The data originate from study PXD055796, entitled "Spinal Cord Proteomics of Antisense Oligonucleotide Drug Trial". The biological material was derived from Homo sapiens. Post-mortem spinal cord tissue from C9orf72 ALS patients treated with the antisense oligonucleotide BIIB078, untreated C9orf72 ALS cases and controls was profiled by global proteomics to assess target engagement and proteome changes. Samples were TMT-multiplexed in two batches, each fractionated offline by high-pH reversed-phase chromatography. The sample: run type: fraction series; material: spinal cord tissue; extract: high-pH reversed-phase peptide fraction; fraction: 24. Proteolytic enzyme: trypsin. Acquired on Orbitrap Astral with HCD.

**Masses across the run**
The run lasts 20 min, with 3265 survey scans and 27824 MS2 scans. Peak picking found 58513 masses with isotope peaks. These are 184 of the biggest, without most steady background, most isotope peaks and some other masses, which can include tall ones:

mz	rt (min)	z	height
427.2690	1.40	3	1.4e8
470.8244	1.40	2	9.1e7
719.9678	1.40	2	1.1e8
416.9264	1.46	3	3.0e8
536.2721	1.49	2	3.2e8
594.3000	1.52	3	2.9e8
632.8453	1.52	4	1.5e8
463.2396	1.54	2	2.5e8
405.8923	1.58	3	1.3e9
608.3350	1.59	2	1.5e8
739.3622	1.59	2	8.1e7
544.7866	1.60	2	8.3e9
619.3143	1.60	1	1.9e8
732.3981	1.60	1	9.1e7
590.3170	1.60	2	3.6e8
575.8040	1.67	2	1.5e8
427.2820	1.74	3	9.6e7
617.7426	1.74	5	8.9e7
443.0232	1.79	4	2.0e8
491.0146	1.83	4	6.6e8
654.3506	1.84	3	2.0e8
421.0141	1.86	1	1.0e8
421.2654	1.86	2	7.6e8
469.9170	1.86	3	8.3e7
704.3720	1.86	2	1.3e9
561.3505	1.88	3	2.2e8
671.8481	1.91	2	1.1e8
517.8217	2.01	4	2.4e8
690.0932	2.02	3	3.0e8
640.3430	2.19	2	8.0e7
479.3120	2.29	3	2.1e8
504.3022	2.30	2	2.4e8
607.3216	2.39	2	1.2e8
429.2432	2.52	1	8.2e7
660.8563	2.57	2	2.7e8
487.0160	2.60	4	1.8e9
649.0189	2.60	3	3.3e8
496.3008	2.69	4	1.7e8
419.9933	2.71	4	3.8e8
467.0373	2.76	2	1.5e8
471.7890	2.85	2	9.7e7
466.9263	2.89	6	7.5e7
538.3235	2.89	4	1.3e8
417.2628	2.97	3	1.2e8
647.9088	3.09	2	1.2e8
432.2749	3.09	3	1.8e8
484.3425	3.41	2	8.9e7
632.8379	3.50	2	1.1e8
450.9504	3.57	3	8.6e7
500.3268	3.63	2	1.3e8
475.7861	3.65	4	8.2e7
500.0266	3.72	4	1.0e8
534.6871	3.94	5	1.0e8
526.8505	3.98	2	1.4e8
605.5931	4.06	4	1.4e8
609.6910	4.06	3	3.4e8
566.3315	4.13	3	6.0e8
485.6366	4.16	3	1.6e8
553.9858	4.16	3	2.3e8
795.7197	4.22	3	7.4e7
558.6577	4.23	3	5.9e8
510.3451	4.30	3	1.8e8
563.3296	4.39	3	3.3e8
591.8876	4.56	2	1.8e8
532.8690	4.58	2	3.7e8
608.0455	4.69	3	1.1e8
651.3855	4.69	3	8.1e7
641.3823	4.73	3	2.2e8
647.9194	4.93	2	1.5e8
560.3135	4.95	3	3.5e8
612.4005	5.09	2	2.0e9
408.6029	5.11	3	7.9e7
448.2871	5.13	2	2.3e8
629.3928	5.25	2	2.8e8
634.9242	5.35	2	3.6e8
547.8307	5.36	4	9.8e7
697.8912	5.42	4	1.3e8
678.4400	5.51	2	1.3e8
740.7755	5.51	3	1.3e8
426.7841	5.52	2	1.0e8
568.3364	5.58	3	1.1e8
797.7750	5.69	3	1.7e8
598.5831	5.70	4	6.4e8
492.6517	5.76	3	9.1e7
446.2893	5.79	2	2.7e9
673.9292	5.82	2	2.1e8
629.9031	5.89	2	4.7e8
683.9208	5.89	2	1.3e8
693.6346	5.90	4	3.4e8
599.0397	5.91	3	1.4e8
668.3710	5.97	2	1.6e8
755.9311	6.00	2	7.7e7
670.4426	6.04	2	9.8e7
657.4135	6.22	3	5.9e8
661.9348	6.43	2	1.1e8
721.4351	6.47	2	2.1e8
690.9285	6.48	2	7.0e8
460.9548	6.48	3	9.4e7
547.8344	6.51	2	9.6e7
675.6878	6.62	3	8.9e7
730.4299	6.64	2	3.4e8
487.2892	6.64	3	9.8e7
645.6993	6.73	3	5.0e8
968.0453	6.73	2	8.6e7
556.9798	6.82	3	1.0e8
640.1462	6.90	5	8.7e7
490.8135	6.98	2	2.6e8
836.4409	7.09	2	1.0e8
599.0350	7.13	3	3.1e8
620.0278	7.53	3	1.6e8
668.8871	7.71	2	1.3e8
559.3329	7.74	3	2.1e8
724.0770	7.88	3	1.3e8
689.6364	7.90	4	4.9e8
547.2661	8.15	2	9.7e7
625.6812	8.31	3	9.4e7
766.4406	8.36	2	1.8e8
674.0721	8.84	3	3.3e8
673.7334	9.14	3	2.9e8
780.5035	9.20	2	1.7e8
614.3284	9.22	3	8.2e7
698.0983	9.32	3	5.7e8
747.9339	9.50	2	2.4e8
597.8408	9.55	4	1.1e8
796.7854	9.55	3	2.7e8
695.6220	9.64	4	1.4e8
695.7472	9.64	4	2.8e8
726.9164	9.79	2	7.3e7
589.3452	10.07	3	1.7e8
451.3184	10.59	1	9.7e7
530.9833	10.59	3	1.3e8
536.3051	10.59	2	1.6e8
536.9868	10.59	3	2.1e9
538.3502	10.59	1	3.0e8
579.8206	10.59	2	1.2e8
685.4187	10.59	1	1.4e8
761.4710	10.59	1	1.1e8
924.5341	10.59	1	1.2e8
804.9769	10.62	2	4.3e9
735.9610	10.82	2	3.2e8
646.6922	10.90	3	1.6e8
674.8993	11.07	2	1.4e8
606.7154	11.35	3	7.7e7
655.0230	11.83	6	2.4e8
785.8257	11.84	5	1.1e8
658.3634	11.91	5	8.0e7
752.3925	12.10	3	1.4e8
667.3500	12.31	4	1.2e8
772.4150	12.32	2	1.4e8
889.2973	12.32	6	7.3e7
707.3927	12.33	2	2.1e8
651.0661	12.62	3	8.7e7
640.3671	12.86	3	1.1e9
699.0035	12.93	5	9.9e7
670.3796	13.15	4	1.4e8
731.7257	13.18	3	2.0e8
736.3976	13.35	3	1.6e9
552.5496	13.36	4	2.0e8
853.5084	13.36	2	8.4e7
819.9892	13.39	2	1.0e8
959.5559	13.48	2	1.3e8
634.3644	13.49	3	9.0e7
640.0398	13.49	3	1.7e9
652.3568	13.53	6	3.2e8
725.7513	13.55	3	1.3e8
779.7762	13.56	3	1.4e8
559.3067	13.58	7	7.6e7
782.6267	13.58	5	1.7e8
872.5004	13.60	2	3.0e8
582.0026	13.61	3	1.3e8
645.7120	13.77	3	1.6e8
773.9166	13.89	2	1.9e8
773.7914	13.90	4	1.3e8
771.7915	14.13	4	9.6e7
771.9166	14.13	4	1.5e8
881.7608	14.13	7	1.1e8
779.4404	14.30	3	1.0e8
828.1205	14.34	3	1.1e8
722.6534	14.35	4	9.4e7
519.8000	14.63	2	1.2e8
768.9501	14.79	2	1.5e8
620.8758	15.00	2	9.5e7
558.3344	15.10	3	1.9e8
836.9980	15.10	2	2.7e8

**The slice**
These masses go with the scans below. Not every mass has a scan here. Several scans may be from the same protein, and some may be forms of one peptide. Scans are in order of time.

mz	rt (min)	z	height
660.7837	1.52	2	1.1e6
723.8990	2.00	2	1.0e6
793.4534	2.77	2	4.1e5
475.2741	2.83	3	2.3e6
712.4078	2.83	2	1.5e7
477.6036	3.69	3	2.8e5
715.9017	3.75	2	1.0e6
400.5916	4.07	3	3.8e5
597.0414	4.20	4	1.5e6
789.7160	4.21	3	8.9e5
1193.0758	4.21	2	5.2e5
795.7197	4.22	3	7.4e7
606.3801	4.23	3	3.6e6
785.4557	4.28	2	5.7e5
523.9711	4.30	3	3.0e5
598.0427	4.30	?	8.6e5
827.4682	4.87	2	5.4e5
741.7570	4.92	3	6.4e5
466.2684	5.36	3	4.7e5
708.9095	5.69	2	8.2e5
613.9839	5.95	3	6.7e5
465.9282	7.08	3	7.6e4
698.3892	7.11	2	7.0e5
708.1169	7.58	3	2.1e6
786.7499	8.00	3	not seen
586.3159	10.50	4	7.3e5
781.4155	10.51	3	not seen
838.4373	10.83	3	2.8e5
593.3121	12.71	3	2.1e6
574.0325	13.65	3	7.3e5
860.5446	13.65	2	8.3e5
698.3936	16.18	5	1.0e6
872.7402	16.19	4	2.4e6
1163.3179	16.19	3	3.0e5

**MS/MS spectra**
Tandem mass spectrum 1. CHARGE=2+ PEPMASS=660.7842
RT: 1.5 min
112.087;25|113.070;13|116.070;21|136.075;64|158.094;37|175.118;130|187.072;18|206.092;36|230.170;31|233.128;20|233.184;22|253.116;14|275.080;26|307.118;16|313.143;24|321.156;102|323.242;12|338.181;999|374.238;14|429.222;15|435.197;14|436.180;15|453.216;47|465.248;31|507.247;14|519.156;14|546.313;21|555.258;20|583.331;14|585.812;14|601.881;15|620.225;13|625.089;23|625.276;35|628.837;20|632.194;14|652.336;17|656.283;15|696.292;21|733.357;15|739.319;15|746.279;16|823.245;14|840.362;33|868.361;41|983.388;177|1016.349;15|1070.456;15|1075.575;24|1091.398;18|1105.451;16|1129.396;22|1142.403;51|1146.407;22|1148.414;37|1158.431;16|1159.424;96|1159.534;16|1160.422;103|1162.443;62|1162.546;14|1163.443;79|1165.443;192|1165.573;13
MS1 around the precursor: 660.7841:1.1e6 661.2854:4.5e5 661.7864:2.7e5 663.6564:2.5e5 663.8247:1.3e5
Peptide matches: {"(+304.21)-C(+57.02)C(+57.02)GGEDYR": 0.99}
From: Tetraspanin-15 (TSPAN15, O95858)
Peak annotations: 175.118: y1; 338.181: y2; 453.216: y3; 696.292: y6; 465.248: b1; 625.276: b2; 739.319: b4; 868.361: b5; 983.388: b6; 158.094: y1-NH3; 321.156: y2-NH3; 435.197: y3-H2O; 436.180: y3-NH3; 840.362: a5; 187.072: int GE; 275.080: int C(+57.02)GG; 112.087: Imm-R-NH3; 136.075: Imm-Y

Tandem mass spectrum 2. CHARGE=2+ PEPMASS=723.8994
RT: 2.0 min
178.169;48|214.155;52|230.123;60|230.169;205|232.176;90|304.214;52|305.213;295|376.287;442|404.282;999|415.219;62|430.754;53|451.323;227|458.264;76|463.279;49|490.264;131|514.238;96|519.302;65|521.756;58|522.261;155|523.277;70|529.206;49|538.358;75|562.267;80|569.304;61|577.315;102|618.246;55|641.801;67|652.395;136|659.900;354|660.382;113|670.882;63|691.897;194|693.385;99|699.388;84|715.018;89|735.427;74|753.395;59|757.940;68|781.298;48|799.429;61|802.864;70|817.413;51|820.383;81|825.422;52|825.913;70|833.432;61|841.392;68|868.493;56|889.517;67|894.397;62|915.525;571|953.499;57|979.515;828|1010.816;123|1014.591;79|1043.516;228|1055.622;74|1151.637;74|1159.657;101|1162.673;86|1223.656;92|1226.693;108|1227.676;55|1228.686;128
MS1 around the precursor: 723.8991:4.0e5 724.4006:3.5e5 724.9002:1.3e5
Peptide matches: {"(+304.21)-VPM(+15.99)M(+15.99)NSK(+304.21)": 0.99}
From: Plasma protease C1 inhibitor (SERPING1, P05155)
Peak annotations: 451.323: y1; 652.395: y3; 799.429: y4; 1043.516: y6; 522.261: y6(2+); 404.282: b1; 735.427: y4-CH4SO; 979.515: y6-CH4SO; 490.264: y6-CH4SO(2+); 376.287: a1; 691.897: p-CH4SO(2+); 305.213: intact tag

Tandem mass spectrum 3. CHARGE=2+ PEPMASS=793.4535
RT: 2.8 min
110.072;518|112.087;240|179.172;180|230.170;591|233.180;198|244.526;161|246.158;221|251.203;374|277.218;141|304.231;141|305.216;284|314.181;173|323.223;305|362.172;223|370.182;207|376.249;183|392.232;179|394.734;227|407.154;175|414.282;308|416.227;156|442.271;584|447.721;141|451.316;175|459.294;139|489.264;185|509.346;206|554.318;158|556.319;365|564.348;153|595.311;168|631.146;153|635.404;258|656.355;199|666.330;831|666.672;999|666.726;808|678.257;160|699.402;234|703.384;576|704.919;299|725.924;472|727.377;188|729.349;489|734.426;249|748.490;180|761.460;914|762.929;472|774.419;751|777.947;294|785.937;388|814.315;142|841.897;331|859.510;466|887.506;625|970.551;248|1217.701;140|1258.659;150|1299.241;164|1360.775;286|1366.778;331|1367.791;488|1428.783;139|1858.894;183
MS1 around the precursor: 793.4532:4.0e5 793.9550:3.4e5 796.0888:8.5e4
Peptide matches: {"(+304.21)-HNFAIM(+15.99)TK(+304.21)": 0.99}
From: Calcium-binding protein 39-like (CAB39L, Q9H9S4)
Peak annotations: 451.316: y1; 699.402: y3; 442.271: b1; 556.319: b2; 703.384: b3; 774.419: b4; 887.506: b5; 635.404: y3-CH4SO; 748.490: y4-CH4SO; 414.282: a1; 859.510: a5; 362.172: int IM(+15.99)T; 110.072: Imm-H; 305.216: intact tag

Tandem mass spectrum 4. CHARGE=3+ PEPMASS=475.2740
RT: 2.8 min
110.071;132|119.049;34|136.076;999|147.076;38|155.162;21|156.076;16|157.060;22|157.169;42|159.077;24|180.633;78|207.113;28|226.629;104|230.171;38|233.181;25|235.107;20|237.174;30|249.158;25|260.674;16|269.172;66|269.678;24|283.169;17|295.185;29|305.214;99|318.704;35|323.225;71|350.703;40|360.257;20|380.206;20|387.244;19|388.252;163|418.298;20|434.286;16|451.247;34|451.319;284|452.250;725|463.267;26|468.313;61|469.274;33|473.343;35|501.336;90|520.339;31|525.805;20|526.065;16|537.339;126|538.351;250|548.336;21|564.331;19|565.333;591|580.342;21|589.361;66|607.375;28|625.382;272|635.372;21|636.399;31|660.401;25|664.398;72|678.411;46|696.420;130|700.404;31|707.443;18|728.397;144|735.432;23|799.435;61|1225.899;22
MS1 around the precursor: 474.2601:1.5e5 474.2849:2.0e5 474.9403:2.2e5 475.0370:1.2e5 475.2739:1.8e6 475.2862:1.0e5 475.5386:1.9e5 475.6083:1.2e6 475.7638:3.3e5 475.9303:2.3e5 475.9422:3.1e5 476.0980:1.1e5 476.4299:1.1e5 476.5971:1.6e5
Peptide matches: {"(+304.21)-M(+15.99)IYASSK(+304.21)": 0.99}
From: Cofilin-1 (CFL1, P23528) (or a close relative)
Peak annotations: 451.319: y1; 538.351: y2; 269.678: y2(2+); 625.382: y3; 696.420: y4; 452.250: b1; 565.333: b2; 728.397: b3; 799.435: b4; 520.339: y2-H2O; 260.674: y2-H2O(2+); 607.375: y3-H2O; 678.411: y4-H2O; 501.336: b2-CH4SO; 664.398: b3-CH4SO; 735.432: b4-CH4SO; 537.339: a2; 700.404: a3; 469.274: p-H2O(3+); 159.077: int AS; 207.113: int YA-CO; 235.107: int YA; 136.076: Imm-Y; 305.214: intact tag

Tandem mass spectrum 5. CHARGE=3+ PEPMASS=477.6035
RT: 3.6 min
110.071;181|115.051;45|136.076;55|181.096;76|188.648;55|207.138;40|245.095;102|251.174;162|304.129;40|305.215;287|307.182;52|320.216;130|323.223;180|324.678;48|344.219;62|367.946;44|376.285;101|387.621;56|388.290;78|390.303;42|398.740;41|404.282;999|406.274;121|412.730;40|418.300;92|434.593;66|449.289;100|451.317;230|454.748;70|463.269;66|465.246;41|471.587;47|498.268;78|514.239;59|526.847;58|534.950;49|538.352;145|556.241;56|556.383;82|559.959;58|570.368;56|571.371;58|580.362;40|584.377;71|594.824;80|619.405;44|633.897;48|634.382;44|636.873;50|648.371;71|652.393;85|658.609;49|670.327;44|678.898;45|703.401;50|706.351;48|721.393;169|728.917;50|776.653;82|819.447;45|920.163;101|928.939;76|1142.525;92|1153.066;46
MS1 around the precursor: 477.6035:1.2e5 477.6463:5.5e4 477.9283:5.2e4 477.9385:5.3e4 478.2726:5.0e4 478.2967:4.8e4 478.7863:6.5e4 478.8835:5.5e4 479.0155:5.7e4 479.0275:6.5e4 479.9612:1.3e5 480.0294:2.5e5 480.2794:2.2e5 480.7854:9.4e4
Relative to scan 2, the neutral mass is about 16.00 Da lighter. Recurring here: scan 2's b1, y1 and y3.
Peptide matches: {"(+304.21)-VPM(+15.99)MNSK(+304.21)": 0.90, "(+304.21)-VPMM(+15.99)NSK(+304.21)": 0.10}
The peaks do not settle the modification site.
From: Plasma protease C1 inhibitor (SERPING1, P05155)
Peak annotations (best match): 451.317: y1; 538.352: y2; 652.393: y3; 404.282: b1; 648.371: b3; 634.382: y3-H2O; 376.285: a1; 305.215: intact tag

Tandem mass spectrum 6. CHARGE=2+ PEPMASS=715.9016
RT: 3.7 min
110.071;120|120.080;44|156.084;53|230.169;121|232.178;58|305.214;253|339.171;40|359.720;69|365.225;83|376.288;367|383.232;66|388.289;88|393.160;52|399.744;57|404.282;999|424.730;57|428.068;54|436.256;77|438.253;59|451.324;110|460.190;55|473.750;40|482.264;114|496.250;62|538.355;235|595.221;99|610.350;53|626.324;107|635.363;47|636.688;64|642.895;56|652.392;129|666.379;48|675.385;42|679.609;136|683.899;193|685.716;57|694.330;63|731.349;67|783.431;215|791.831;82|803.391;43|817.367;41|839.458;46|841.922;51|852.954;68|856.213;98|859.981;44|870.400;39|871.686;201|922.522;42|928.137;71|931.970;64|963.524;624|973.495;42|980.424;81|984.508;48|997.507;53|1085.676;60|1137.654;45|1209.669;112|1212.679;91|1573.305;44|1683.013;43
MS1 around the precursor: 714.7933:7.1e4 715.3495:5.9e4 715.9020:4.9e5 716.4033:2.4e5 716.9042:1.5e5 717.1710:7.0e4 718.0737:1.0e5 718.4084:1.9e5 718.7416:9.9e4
The same neutral mass as scan 5, in a different charge state and at about the same time. The peaks in common include scan 5's b1, y1, y2 and y3.
Peptide matches: {"(+304.21)-VPM(+15.99)MNSK(+304.21)": 0.95}
From: Plasma protease C1 inhibitor (SERPING1, P05155)
Peak annotations: 451.324: y1; 538.355: y2; 652.392: y3; 783.431: y4; 404.282: b1; 635.363: y3-NH3; 963.524: y6-CH4SO; 376.288: a1; 683.899: p-CH4SO(2+); 305.214: intact tag

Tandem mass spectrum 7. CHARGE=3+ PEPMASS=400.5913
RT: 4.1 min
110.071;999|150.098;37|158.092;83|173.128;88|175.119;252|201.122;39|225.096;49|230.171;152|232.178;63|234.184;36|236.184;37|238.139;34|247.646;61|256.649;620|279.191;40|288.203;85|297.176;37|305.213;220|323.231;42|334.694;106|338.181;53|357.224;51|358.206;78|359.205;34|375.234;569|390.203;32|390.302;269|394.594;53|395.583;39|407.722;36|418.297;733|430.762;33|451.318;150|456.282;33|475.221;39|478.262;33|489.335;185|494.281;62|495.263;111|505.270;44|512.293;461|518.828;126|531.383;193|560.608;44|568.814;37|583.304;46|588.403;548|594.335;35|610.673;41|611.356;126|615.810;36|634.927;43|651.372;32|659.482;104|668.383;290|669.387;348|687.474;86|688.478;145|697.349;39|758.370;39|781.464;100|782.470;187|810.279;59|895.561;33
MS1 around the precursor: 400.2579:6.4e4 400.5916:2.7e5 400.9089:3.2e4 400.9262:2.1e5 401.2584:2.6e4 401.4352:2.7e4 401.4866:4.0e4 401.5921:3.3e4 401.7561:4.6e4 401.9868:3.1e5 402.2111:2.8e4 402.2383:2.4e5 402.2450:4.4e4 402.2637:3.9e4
Peptide matches: {"(+304.21)-LLGVHSLR via the M+1 peak": 0.99}
From: Phosphatidylinositol 4-phosphate 5-kinase-like protein 1 (PIP5KL1, Q5T9C9)
Peak annotations: 175.119: y1; 288.203: y2; 375.234: y3; 512.293: y4; 256.649: y4(2+); 611.356: y5; 668.383: y6; 334.694: y6(2+); 781.464: y7; 418.297: b1; 531.383: b2; 588.403: b3; 687.474: b4; 456.282: b6(2+); 158.092: y1-NH3; 357.224: y3-H2O; 358.206: y3-NH3; 494.281: y4-H2O; 495.263: y4-NH3; 247.646: y4-H2O(2+); 594.335: y5-NH3; 297.176: y5-H2O(2+); 390.302: a1; 173.128: int SL-CO; 201.122: int SL; 225.096: int HS; 338.181: int HSL; 110.071: Imm-H; 305.213: intact tag; 669.387: y6 iso1; 688.478: b4 iso1; 782.470: y7 iso1

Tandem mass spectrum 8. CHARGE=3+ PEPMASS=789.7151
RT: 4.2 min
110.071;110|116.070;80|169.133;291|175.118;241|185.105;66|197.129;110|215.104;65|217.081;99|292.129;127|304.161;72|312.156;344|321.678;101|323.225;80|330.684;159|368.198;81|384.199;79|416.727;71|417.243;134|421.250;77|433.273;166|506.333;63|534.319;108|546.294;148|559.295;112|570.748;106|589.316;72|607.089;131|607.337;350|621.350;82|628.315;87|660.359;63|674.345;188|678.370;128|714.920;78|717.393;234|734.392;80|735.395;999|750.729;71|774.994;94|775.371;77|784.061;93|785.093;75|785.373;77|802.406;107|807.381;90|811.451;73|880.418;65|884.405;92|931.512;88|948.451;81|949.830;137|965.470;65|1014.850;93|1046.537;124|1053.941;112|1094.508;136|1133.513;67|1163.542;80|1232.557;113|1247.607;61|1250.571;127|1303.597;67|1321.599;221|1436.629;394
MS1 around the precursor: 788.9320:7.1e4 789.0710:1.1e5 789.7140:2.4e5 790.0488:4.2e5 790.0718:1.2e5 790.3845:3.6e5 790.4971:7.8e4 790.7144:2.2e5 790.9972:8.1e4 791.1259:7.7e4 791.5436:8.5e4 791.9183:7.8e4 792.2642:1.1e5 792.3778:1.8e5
Peptide matches: {"(+304.21)-QTSGGPVDASS(-18.01)EYQQELER": 0.70, "(+304.21)-QTSGGPVDAS(-18.01)SEYQQELER": 0.15}
The peaks do not settle the modification site.
From: ATP synthase peripheral stalk subunit F6, mitochondrial (ATP5PF, P18859)
Peak annotations (best match): 175.118: y1; 304.161: y2; 417.243: y3; 546.294: y4; 674.345: y5; 802.406: y6; 965.470: y7; 1094.508: y8; 1163.542: y9; 1250.571: y10; 1321.599: y11; 1436.629: y12; 433.273: b1; 534.319: b2; 621.350: b3; 678.370: b4; 735.395: b5; 931.512: b7; 1046.537: b8; 785.373: y6-NH3; 948.451: y7-NH3; 1232.557: y10-H2O; 1303.597: y11-H2O; 660.359: b4-H2O; 717.393: b5-H2O; 506.333: a2; 169.133: int PV-CO; 197.129: int PV; 215.104: int VD; 292.129: int YQ; 312.156: int PVD

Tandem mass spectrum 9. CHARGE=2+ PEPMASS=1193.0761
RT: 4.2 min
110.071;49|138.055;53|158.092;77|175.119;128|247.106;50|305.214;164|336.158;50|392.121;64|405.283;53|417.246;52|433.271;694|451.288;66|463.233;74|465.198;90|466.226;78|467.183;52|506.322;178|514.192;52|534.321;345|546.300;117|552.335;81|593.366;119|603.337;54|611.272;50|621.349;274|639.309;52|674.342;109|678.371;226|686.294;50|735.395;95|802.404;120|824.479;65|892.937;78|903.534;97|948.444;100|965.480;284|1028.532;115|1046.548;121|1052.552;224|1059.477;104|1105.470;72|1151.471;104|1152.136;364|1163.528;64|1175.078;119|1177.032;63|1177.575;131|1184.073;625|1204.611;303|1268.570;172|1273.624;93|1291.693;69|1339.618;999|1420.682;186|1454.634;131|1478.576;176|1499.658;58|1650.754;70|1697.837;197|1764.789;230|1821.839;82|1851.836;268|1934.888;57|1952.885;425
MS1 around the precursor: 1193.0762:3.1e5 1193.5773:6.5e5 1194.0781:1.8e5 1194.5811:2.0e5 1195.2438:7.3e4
Peptide matches: {"(+304.21)-QTSGGPVDASSEYQQELER": 0.99}
From: ATP synthase peripheral stalk subunit F6, mitochondrial (ATP5PF, P18859)
Peak annotations: 175.119: y1; 417.246: y3; 674.342: y5; 802.404: y6; 965.480: y7; 1268.570: y10; 1339.618: y11; 1454.634: y12; 1650.754: y14; 1764.789: y16; 1851.836: y17; 1952.885: y18; 433.271: b1; 534.321: b2; 621.349: b3; 678.371: b4; 735.395: b5; 1046.548: b8; 1204.611: b10; 1420.682: b12; 158.092: y1-NH3; 948.444: y7-NH3; 1163.528: y9-H2O; 1934.888: y18-H2O; 603.337: b3-H2O; 1028.532: b8-H2O; 1273.624: b11-H2O; 1821.839: b15-H2O; 405.283: a1; 506.322: a2; 593.366: a3; 1184.073: p-H2O(2+); 305.214: intact tag

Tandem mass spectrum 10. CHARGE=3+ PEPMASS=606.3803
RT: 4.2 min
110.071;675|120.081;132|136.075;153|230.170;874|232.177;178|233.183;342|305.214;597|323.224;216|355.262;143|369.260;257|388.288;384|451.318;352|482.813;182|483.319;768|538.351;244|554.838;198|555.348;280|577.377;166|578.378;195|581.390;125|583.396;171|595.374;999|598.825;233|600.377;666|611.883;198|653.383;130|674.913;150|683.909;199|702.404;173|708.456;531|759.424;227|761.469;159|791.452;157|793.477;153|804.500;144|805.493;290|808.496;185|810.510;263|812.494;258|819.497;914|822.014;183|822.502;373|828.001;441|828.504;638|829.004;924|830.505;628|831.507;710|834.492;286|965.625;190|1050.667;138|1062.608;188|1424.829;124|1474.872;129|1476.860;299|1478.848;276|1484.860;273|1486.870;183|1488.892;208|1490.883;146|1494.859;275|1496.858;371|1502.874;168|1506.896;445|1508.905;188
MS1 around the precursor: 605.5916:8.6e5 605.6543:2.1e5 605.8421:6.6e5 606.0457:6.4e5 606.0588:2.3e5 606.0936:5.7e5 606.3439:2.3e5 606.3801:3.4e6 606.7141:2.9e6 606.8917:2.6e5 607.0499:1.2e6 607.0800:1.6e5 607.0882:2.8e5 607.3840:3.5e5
Peptide matches: {"(+304.21)-K(+304.21)ISSPTGSK(+304.21)": 0.98}
From: Prohibitin-2 (PHB2, Q99623)
Peak annotations: 451.318: y1; 538.351: y2; 595.374: y3; 793.477: y5; 369.260: b1(2+); 611.883: b6(2+); 683.909: b8(2+); 1062.608: y8-H2O; 600.377: p-H2O(3+); 305.214: intact tag

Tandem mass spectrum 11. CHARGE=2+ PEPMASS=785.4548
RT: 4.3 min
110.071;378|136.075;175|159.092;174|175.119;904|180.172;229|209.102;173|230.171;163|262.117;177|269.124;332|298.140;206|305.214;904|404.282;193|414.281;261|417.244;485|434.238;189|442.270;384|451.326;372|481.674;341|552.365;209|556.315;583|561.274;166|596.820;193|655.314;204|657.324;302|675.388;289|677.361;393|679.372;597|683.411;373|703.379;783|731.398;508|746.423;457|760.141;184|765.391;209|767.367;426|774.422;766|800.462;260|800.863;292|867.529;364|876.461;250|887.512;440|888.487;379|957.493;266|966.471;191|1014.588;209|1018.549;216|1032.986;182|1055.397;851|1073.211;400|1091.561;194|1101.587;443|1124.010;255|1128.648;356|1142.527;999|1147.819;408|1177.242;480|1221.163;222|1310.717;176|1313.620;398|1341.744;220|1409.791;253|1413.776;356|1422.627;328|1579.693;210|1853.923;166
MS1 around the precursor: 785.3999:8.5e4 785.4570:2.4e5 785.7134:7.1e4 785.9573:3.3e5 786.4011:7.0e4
Against scan 3, this peptide measures about 16.00 Da lighter. Recurring here: that scan's b1, b2, b3, b4, b5 and y1. Shifted by that mass: that scan's y3 to 683.411.
Peptide matches: {"(+304.21)-HNFAIMTK(+304.21)": 0.99}
From: Calcium-binding protein 39-like (CAB39L, Q9H9S4)
Peak annotations: 451.326: y1; 552.365: y2; 683.411: y3; 867.529: y5; 1014.588: y6; 1128.648: y7; 442.270: b1; 556.315: b2; 703.379: b3; 774.422: b4; 887.512: b5; 1018.549: b6; 1101.587: b7-H2O; 414.281: a1; 675.388: a3; 746.423: a4; 110.071: Imm-H; 305.214: intact tag

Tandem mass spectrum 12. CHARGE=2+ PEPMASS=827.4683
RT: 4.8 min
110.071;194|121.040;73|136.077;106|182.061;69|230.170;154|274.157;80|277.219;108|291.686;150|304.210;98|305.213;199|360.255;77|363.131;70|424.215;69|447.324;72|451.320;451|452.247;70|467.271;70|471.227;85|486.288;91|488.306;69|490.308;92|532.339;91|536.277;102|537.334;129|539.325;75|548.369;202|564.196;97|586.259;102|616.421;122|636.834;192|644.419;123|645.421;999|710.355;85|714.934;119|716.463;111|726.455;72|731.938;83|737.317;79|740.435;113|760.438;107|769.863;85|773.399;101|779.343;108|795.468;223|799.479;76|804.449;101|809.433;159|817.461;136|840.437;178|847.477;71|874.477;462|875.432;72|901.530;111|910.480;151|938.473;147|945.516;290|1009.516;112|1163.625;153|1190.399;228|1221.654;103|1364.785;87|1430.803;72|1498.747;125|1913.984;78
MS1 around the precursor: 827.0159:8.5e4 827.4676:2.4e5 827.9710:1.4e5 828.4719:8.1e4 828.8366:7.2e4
Peptide matches: {"(+304.21)-M(+15.99)LC(+57.02)VNAPPK(+304.21)": 0.99}
From: Protein FAM98A (FAM98A, Q8NCA5)
Peak annotations: 451.320: y1; 548.369: y2; 645.421: y3; 716.463: y4; 452.247: b1; 938.473: b5; 1009.516: b6; 760.438: b4-CH4SO; 874.477: b5-CH4SO; 945.516: b6-CH4SO; 537.334: a2; 910.480: a5; 795.468: p-CH4SO(2+); 305.213: intact tag

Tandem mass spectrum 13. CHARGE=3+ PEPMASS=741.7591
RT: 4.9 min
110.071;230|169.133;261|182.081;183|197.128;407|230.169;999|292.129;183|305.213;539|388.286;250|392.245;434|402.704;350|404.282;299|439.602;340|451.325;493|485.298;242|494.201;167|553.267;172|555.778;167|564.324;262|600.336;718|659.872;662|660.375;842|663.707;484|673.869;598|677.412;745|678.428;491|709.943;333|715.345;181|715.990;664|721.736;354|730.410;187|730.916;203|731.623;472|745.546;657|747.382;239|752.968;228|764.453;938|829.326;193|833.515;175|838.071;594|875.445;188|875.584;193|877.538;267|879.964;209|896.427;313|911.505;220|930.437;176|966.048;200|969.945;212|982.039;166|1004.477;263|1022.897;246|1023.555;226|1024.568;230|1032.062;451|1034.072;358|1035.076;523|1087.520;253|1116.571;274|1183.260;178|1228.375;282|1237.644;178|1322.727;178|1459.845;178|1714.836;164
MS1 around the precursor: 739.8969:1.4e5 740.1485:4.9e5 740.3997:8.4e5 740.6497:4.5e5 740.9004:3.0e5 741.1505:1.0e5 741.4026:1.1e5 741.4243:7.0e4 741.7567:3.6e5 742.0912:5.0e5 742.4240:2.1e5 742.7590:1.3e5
Peptide matches: {"(+304.21)-K(+304.21)C(+57.02)TSNFLSPEK(+304.21)": 0.95}
From: Sortilin (SORT1, Q99523)
Peak annotations: 451.325: y1; 677.412: y3; 764.453: y4; 877.538: y5; 600.336: b5(2+); 673.869: b6(2+); 1459.845: b7; 730.410: b7(2+); 305.213: intact tag; 730.916: b7(2+) iso1

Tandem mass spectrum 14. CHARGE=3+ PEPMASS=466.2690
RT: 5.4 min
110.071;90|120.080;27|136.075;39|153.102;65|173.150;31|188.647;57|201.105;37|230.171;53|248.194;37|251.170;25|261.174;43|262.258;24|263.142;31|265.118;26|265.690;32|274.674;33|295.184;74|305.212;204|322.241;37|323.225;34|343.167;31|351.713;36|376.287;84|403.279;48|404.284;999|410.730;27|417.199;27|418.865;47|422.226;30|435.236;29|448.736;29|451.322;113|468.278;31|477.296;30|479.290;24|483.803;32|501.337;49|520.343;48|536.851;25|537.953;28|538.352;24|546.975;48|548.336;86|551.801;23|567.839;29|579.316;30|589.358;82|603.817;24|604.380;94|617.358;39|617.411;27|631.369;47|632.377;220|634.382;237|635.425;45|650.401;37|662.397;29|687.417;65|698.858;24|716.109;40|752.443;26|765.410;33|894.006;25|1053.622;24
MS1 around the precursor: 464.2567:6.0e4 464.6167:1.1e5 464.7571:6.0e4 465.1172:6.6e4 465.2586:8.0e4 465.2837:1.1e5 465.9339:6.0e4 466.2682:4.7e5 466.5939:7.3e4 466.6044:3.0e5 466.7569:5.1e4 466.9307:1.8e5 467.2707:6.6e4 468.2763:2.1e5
Peptide matches: {"(+304.21)-VPMMNS(-18.01)K(+304.21)": 0.85}
From: Plasma protease C1 inhibitor (SERPING1, P05155)
Peak annotations: 451.322: y1; 520.343: y2; 634.382: y3; 448.736: y5(2+); 404.284: b1; 501.337: b2; 632.377: b3; 617.358: y3-NH3; 376.287: a1; 604.380: a3; 305.212: intact tag

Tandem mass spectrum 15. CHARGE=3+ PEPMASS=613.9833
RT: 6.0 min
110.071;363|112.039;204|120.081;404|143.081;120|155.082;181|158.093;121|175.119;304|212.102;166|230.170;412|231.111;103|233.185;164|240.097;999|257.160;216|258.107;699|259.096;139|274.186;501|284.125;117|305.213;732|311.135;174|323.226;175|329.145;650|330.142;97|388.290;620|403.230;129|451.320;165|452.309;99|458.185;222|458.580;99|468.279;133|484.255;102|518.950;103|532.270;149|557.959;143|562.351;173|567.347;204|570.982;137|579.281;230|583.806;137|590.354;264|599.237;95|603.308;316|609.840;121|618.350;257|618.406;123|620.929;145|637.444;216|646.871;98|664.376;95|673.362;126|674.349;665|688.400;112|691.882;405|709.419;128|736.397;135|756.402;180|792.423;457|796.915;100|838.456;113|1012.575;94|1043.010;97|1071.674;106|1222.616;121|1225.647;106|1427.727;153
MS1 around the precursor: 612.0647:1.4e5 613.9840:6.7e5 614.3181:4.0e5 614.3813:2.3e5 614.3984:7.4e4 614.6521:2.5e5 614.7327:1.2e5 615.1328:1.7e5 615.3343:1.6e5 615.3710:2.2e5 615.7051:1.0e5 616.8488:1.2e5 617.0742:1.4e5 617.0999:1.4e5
Peptide matches: {"(+42.01)-SQAEFEK(+304.21)AAEEVR": 0.99}
From: Acyl-CoA-binding protein (DBI, P07108)
Peak annotations: 175.119: y1; 274.186: y2; 403.230: y3; 532.270: y4; 603.308: y5; 674.349: y6; 618.350: y8(2+); 691.882: y9(2+); 756.402: y10(2+); 258.107: b2; 329.145: b3; 458.185: b4; 583.806: b7(2+); 158.093: y1-NH3; 257.160: y2-NH3; 609.840: y8-NH3(2+); 240.097: b2-H2O; 311.135: b3-H2O; 143.081: int AA; 562.351: int EK(+304.21); 709.419: int FEK(+304.21); 838.456: int EFEK(+304.21); 120.081: Imm-F; 305.213: intact tag

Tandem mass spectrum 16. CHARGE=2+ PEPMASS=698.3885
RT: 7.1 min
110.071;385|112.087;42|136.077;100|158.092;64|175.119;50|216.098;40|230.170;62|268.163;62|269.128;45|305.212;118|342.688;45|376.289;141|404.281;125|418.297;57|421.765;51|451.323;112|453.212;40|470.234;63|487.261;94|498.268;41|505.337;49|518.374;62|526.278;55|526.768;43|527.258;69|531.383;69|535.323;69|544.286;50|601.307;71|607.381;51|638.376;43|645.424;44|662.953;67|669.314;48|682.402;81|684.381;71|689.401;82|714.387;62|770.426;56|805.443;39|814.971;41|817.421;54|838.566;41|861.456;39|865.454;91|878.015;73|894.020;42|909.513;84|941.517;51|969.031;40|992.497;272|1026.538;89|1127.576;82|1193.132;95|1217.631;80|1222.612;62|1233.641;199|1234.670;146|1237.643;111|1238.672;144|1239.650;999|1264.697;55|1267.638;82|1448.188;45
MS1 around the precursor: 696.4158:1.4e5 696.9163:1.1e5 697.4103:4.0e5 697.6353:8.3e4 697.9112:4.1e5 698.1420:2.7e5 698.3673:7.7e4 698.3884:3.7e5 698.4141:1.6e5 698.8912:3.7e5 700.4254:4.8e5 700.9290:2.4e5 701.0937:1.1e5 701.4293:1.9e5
Peptide matches: {"(+304.21)-VMFIGGPNTR": 0.99}
From: 3-hydroxyanthranilate 3,4-dioxygenase (HAAO, P46952)
Peak annotations: 175.119: y1; 487.261: y4; 544.286: y5; 601.307: y6; 714.387: y7; 861.456: y8; 992.497: y9; 404.281: b1; 535.323: b2; 909.513: b6; 158.092: y1-NH3; 470.234: y4-NH3; 526.278: y5-H2O; 527.258: y5-NH3; 376.289: a1; 112.087: Imm-R-NH3; 305.212: intact tag

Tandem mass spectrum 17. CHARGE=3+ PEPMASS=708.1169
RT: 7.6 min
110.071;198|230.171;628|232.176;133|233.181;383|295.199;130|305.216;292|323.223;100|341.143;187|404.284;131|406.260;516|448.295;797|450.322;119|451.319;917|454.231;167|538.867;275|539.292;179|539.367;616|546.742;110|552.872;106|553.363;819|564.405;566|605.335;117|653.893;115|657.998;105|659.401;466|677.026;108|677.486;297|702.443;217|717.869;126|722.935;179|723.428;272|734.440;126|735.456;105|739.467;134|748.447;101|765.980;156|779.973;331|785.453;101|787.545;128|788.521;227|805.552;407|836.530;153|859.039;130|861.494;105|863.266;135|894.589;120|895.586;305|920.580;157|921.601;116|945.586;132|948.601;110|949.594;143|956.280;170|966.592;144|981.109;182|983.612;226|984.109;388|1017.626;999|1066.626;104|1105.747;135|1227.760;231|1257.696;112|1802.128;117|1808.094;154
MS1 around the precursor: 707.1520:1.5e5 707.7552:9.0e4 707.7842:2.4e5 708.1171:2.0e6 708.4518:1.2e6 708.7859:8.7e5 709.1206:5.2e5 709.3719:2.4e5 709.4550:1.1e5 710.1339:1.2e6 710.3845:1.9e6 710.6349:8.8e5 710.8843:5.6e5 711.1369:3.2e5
Peptide matches: {"(+304.21)-TGK(+304.21)PIPDQLLK(+304.21)": 0.99}
From: 3-hydroxyanthranilate 3,4-dioxygenase (HAAO, P46952)
Peak annotations: 451.319: y1; 564.405: y2; 677.486: y3; 805.552: y4; 920.580: y5; 1017.626: y6; 1227.760: y8; 859.039: y10(2+); 406.260: b1; 895.586: b3; 448.295: b3(2+); 553.363: b5(2+); 659.401: b7(2+); 723.428: b8(2+); 779.973: b9(2+); 836.530: b10(2+); 788.521: y4-NH3; 702.443: p-NH3(3+); 341.143: int PDQ; 454.231: int IPDQ; 305.216: intact tag

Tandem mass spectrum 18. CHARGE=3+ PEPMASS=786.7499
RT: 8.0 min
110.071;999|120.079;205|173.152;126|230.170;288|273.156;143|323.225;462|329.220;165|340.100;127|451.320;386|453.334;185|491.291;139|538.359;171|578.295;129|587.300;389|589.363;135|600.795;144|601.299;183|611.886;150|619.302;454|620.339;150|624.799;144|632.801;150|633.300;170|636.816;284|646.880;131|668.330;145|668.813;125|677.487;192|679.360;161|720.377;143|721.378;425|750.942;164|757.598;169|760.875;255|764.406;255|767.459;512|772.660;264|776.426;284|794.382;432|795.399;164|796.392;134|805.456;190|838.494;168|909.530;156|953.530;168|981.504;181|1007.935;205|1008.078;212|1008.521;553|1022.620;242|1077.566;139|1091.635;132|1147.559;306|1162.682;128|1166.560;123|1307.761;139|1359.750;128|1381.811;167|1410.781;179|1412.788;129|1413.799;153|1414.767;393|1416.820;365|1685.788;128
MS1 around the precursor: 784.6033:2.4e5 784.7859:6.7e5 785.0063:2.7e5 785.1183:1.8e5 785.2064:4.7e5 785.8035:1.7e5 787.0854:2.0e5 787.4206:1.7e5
Peptide matches: {"(+304.21)-WETPYM(+15.99)HALAAAASSK(+304.21)": 0.99}
From: Guanidinoacetate N-methyltransferase (GAMT, Q14353)
Peak annotations: 451.320: y1; 538.359: y2; 767.459: y5; 838.494: y6; 909.530: y7; 1022.620: y8; 491.291: b1; 620.339: b2; 721.378: b3; 981.504: b5; 633.300: b7(2+); 668.813: b8(2+); 760.875: b10(2+); 796.392: b11(2+); 1359.750: y11-H2O; 110.071: Imm-H

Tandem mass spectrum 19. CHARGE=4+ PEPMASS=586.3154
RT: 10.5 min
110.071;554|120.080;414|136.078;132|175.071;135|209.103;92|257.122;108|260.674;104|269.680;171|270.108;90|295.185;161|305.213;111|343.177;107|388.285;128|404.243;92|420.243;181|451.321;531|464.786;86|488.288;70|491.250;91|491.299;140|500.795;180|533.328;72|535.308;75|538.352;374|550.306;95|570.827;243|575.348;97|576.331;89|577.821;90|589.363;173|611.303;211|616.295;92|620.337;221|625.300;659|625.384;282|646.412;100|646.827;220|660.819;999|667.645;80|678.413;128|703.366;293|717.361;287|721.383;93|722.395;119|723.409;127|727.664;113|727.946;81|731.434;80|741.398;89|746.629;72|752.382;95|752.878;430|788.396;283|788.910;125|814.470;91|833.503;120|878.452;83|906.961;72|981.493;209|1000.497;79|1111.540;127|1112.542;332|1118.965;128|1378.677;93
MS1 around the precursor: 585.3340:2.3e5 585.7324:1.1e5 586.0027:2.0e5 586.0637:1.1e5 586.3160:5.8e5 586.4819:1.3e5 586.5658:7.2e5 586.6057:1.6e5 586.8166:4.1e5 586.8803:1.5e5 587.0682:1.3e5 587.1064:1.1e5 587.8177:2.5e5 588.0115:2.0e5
Relative to scan 18, this peptide measures about 16.00 Da lighter. Recurring here: that scan's b1, b2, b3, b5, y1 and y2. Moved by the same mass, divided by the ion's charge: scan 18's b7(2+) to 625.300, b8(2+) to 660.819, b10(2+) to 752.878, b11(2+) to 788.396.
Peptide matches: {"(+304.21)-WETPYMHALAAAASSK(+304.21)": 0.99}
From: Guanidinoacetate N-methyltransferase (GAMT, Q14353)
Peak annotations: 451.321: y1; 538.352: y2; 269.680: y2(2+); 625.384: y3; 491.299: b1; 620.337: b2; 721.383: b3; 981.493: b5; 1112.542: b6; 625.300: b7(2+); 660.819: b8(2+); 717.361: b9(2+); 752.878: b10(2+); 788.396: b11(2+); 260.674: y2-H2O(2+); 678.413: y4-H2O; 703.366: b3-H2O; 616.295: b7-H2O(2+); 175.071: int SS; 209.103: int HA; 110.071: Imm-H; 136.078: Imm-Y; 305.213: intact tag

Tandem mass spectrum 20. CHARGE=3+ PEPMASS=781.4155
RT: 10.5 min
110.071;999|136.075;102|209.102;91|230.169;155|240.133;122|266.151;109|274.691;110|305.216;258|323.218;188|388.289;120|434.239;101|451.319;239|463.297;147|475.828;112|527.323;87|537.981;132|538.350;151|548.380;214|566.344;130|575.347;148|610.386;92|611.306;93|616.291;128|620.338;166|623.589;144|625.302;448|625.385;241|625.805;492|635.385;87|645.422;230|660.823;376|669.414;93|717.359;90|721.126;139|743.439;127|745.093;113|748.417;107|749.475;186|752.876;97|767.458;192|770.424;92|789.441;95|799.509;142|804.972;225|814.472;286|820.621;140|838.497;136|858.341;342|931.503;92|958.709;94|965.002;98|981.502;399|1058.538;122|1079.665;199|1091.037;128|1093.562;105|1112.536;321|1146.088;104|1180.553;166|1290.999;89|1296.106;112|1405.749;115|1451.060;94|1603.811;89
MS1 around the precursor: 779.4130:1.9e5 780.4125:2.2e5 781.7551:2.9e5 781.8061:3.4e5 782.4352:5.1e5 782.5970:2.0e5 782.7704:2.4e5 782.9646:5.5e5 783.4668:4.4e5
Same neutral mass as scan 19, in a different charge state and at about the same time. Recurring here: scan 19's b6, b7(2+), b8(2+), b9(2+), b10(2+), y1, y2 and y3.
Peptide matches: {"(+304.21)-WETPYMHALAAAASSK(+304.21)": 0.99}
From: Guanidinoacetate N-methyltransferase (GAMT, Q14353)
Peak annotations: 451.319: y1; 538.350: y2; 625.385: y3; 767.458: y5; 838.497: y6; 620.338: b2; 981.502: b5; 1112.536: b6; 625.302: b7(2+); 660.823: b8(2+); 717.359: b9(2+); 752.876: b10(2+); 616.291: b7-H2O(2+); 463.297: a1; 110.071: Imm-H; 136.075: Imm-Y; 305.216: intact tag; 625.805: b7(2+) iso1

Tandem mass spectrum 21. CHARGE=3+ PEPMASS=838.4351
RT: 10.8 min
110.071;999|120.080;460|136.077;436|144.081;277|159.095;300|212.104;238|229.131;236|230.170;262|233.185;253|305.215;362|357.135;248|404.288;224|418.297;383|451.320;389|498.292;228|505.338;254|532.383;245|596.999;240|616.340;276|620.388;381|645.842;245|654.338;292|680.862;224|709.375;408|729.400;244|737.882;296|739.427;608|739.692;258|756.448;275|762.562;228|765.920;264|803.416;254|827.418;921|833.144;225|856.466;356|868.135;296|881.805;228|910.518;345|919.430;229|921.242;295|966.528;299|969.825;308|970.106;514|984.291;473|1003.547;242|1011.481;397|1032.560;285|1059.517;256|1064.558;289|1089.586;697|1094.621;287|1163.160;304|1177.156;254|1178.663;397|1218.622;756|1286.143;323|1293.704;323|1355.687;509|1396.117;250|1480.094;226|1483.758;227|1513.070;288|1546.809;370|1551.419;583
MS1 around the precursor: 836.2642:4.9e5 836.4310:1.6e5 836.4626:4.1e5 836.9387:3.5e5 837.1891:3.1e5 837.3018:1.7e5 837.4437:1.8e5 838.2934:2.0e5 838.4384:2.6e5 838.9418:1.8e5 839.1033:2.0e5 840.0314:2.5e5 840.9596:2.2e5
Peptide matches: {"(+304.21)-ISYAVQGAHEGGIFALC(+57.02)M(+15.99)LR": 0.90}
From: Echinoderm microtubule-associated protein-like 1 (EML1, O00423)
Peak annotations: 418.297: b1; 505.338: b2; 739.427: b4; 1094.621: b8; 616.340: b9(2+); 680.862: b10(2+); 709.375: b11(2+); 737.882: b12(2+); 1032.560: y9-CH4SO; 1089.586: y10-CH4SO; 1218.622: y11-CH4SO; 1355.687: y12-CH4SO; 110.071: Imm-H; 120.080: Imm-F; 136.077: Imm-Y; 305.215: intact tag

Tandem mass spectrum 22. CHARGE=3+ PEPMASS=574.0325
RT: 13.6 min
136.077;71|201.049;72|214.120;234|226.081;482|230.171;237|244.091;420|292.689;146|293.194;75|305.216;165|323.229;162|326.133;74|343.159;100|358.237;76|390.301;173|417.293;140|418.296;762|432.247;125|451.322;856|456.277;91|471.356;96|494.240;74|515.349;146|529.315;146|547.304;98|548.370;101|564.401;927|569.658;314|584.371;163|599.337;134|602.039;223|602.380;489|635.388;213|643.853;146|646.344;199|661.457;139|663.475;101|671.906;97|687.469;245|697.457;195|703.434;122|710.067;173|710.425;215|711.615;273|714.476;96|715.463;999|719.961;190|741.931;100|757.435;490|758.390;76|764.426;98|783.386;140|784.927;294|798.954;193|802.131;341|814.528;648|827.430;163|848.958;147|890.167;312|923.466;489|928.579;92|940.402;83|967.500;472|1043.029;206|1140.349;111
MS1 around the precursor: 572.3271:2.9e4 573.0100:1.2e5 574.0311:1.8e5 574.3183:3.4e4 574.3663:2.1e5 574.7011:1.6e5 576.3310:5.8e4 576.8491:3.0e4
Peptide matches: {"(+304.21)-LPSIVNEVLK(+304.21)": 0.99}
From: Prohibitin-2 (PHB2, Q99623)
Peak annotations: 451.322: y1; 564.401: y2; 663.475: y3; 418.296: b1; 515.349: b2; 602.380: b3; 715.463: b4; 814.528: b5; 928.579: b6; 584.371: b3-H2O; 697.457: b4-H2O; 390.301: a1; 687.469: a4; 343.159: int VNE

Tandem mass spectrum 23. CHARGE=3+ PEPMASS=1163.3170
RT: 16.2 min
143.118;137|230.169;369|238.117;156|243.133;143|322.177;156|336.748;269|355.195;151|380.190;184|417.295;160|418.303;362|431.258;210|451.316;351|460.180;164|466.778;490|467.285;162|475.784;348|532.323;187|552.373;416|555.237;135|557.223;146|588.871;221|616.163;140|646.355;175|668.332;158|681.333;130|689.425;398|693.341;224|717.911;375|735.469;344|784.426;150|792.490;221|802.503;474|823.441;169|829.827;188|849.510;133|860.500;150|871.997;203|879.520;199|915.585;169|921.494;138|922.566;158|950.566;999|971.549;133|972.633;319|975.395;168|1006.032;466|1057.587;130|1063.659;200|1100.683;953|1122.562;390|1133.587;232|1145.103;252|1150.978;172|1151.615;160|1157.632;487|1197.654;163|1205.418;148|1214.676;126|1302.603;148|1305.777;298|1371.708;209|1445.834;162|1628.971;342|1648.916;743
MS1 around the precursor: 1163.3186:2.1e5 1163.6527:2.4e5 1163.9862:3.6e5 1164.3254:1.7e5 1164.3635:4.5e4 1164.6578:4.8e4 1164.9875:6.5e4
Peptide matches: {"(+304.21)-IIGFGSALLEEVDPNPANFVGAGIIHTK(+304.21)": 0.99}
From: AP-2 complex subunit alpha-2 (AP2A2, O94973)
Peak annotations: 451.316: y1; 552.373: y2; 689.425: y3; 802.503: y4; 915.585: y5; 972.633: y6; 1100.683: y8; 1628.971: y13; 871.997: y14(2+); 418.303: b1; 735.469: b4; 792.490: b5; 879.520: b6; 950.566: b7; 1063.659: b8; 1305.777: b10; 1648.916: b13; 922.566: a7; 1157.632: p-NH3(3+); 243.133: int LE

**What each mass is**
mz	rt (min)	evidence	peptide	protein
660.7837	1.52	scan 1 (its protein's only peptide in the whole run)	(+304.21)-C(+57.02)C(+57.02)GGEDYR	TSPAN15 (rests on one peptide)
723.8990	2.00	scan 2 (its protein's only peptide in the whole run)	(+304.21)-VPM(+15.99)M(+15.99)NSK(+304.21)	SERPING1 (rests on one peptide)
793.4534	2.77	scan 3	(+304.21)-HNFAIM(+15.99)TK(+304.21)	CAB39L
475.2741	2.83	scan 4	(+304.21)-M(+15.99)IYASSK(+304.21)	CFL1 (or a close relative)
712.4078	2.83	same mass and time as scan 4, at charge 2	(+304.21)-M(+15.99)IYASSK(+304.21)	CFL1 (or a close relative)
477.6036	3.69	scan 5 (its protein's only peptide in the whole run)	(+304.21)-VPM(+15.99)MNSK(+304.21) (site uncertain)	SERPING1 (rests on one peptide)
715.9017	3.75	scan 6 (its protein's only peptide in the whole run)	(+304.21)-VPM(+15.99)MNSK(+304.21)	SERPING1 (rests on one peptide)
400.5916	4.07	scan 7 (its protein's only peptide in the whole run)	(+304.21)-LLGVHSLR via the M+1 peak	PIP5KL1 (rests on one peptide)
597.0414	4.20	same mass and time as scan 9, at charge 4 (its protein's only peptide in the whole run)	(+304.21)-QTSGGPVDASSEYQQELER	ATP5PF (rests on one peptide)
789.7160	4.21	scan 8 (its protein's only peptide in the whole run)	(+304.21)-QTSGGPVDASS(-18.01)EYQQELER (site uncertain)	ATP5PF (rests on one peptide)
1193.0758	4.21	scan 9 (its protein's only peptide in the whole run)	(+304.21)-QTSGGPVDASSEYQQELER	ATP5PF (rests on one peptide)
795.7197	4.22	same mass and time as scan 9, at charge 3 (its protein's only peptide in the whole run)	(+304.21)-QTSGGPVDASSEYQQELER	ATP5PF (rests on one peptide)
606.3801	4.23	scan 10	(+304.21)-K(+304.21)ISSPTGSK(+304.21)	PHB2
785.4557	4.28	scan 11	(+304.21)-HNFAIMTK(+304.21)	CAB39L
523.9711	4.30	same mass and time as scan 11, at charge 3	(+304.21)-HNFAIMTK(+304.21)	CAB39L
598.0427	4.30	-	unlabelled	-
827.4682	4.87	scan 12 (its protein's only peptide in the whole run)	(+304.21)-M(+15.99)LC(+57.02)VNAPPK(+304.21)	FAM98A (rests on one peptide)
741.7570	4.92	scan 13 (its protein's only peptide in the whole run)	(+304.21)-K(+304.21)C(+57.02)TSNFLSPEK(+304.21)	SORT1 (rests on one peptide)
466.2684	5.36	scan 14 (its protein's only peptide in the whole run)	(+304.21)-VPMMNS(-18.01)K(+304.21)	SERPING1 (rests on one peptide)
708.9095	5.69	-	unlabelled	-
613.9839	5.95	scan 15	(+42.01)-SQAEFEK(+304.21)AAEEVR	DBI
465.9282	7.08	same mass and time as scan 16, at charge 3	(+304.21)-VMFIGGPNTR	HAAO
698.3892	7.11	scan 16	(+304.21)-VMFIGGPNTR	HAAO
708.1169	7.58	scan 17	(+304.21)-TGK(+304.21)PIPDQLLK(+304.21)	HAAO
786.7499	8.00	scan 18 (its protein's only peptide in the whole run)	(+304.21)-WETPYM(+15.99)HALAAAASSK(+304.21)	GAMT (rests on one peptide)
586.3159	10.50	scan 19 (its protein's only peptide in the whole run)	(+304.21)-WETPYMHALAAAASSK(+304.21)	GAMT (rests on one peptide)
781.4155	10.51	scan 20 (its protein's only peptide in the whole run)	(+304.21)-WETPYMHALAAAASSK(+304.21)	GAMT (rests on one peptide)
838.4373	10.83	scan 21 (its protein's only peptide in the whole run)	(+304.21)-ISYAVQGAHEGGIFALC(+57.02)M(+15.99)LR	EML1 (rests on one peptide)
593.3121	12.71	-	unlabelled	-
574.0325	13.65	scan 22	(+304.21)-LPSIVNEVLK(+304.21)	PHB2
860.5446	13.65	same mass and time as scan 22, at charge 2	(+304.21)-LPSIVNEVLK(+304.21)	PHB2
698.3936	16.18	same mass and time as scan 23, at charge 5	(+304.21)-IIGFGSALLEEVDPNPANFVGAGIIHTK(+304.21)	AP2A2
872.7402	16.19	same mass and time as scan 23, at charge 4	(+304.21)-IIGFGSALLEEVDPNPANFVGAGIIHTK(+304.21)	AP2A2
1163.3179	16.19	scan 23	(+304.21)-IIGFGSALLEEVDPNPANFVGAGIIHTK(+304.21)	AP2A2

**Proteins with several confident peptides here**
- Scans 10 and 22: 2 peptides of Prohibitin-2 (PHB2, Q99623). These scans cover residues 89-97 and 133-142 of its 299 residues.
- Scans 16 and 17: 2 peptides of 3-hydroxyanthranilate 3,4-dioxygenase (HAAO, P46952). These scans cover residues 34-43 and 156-166 of its 286 residues.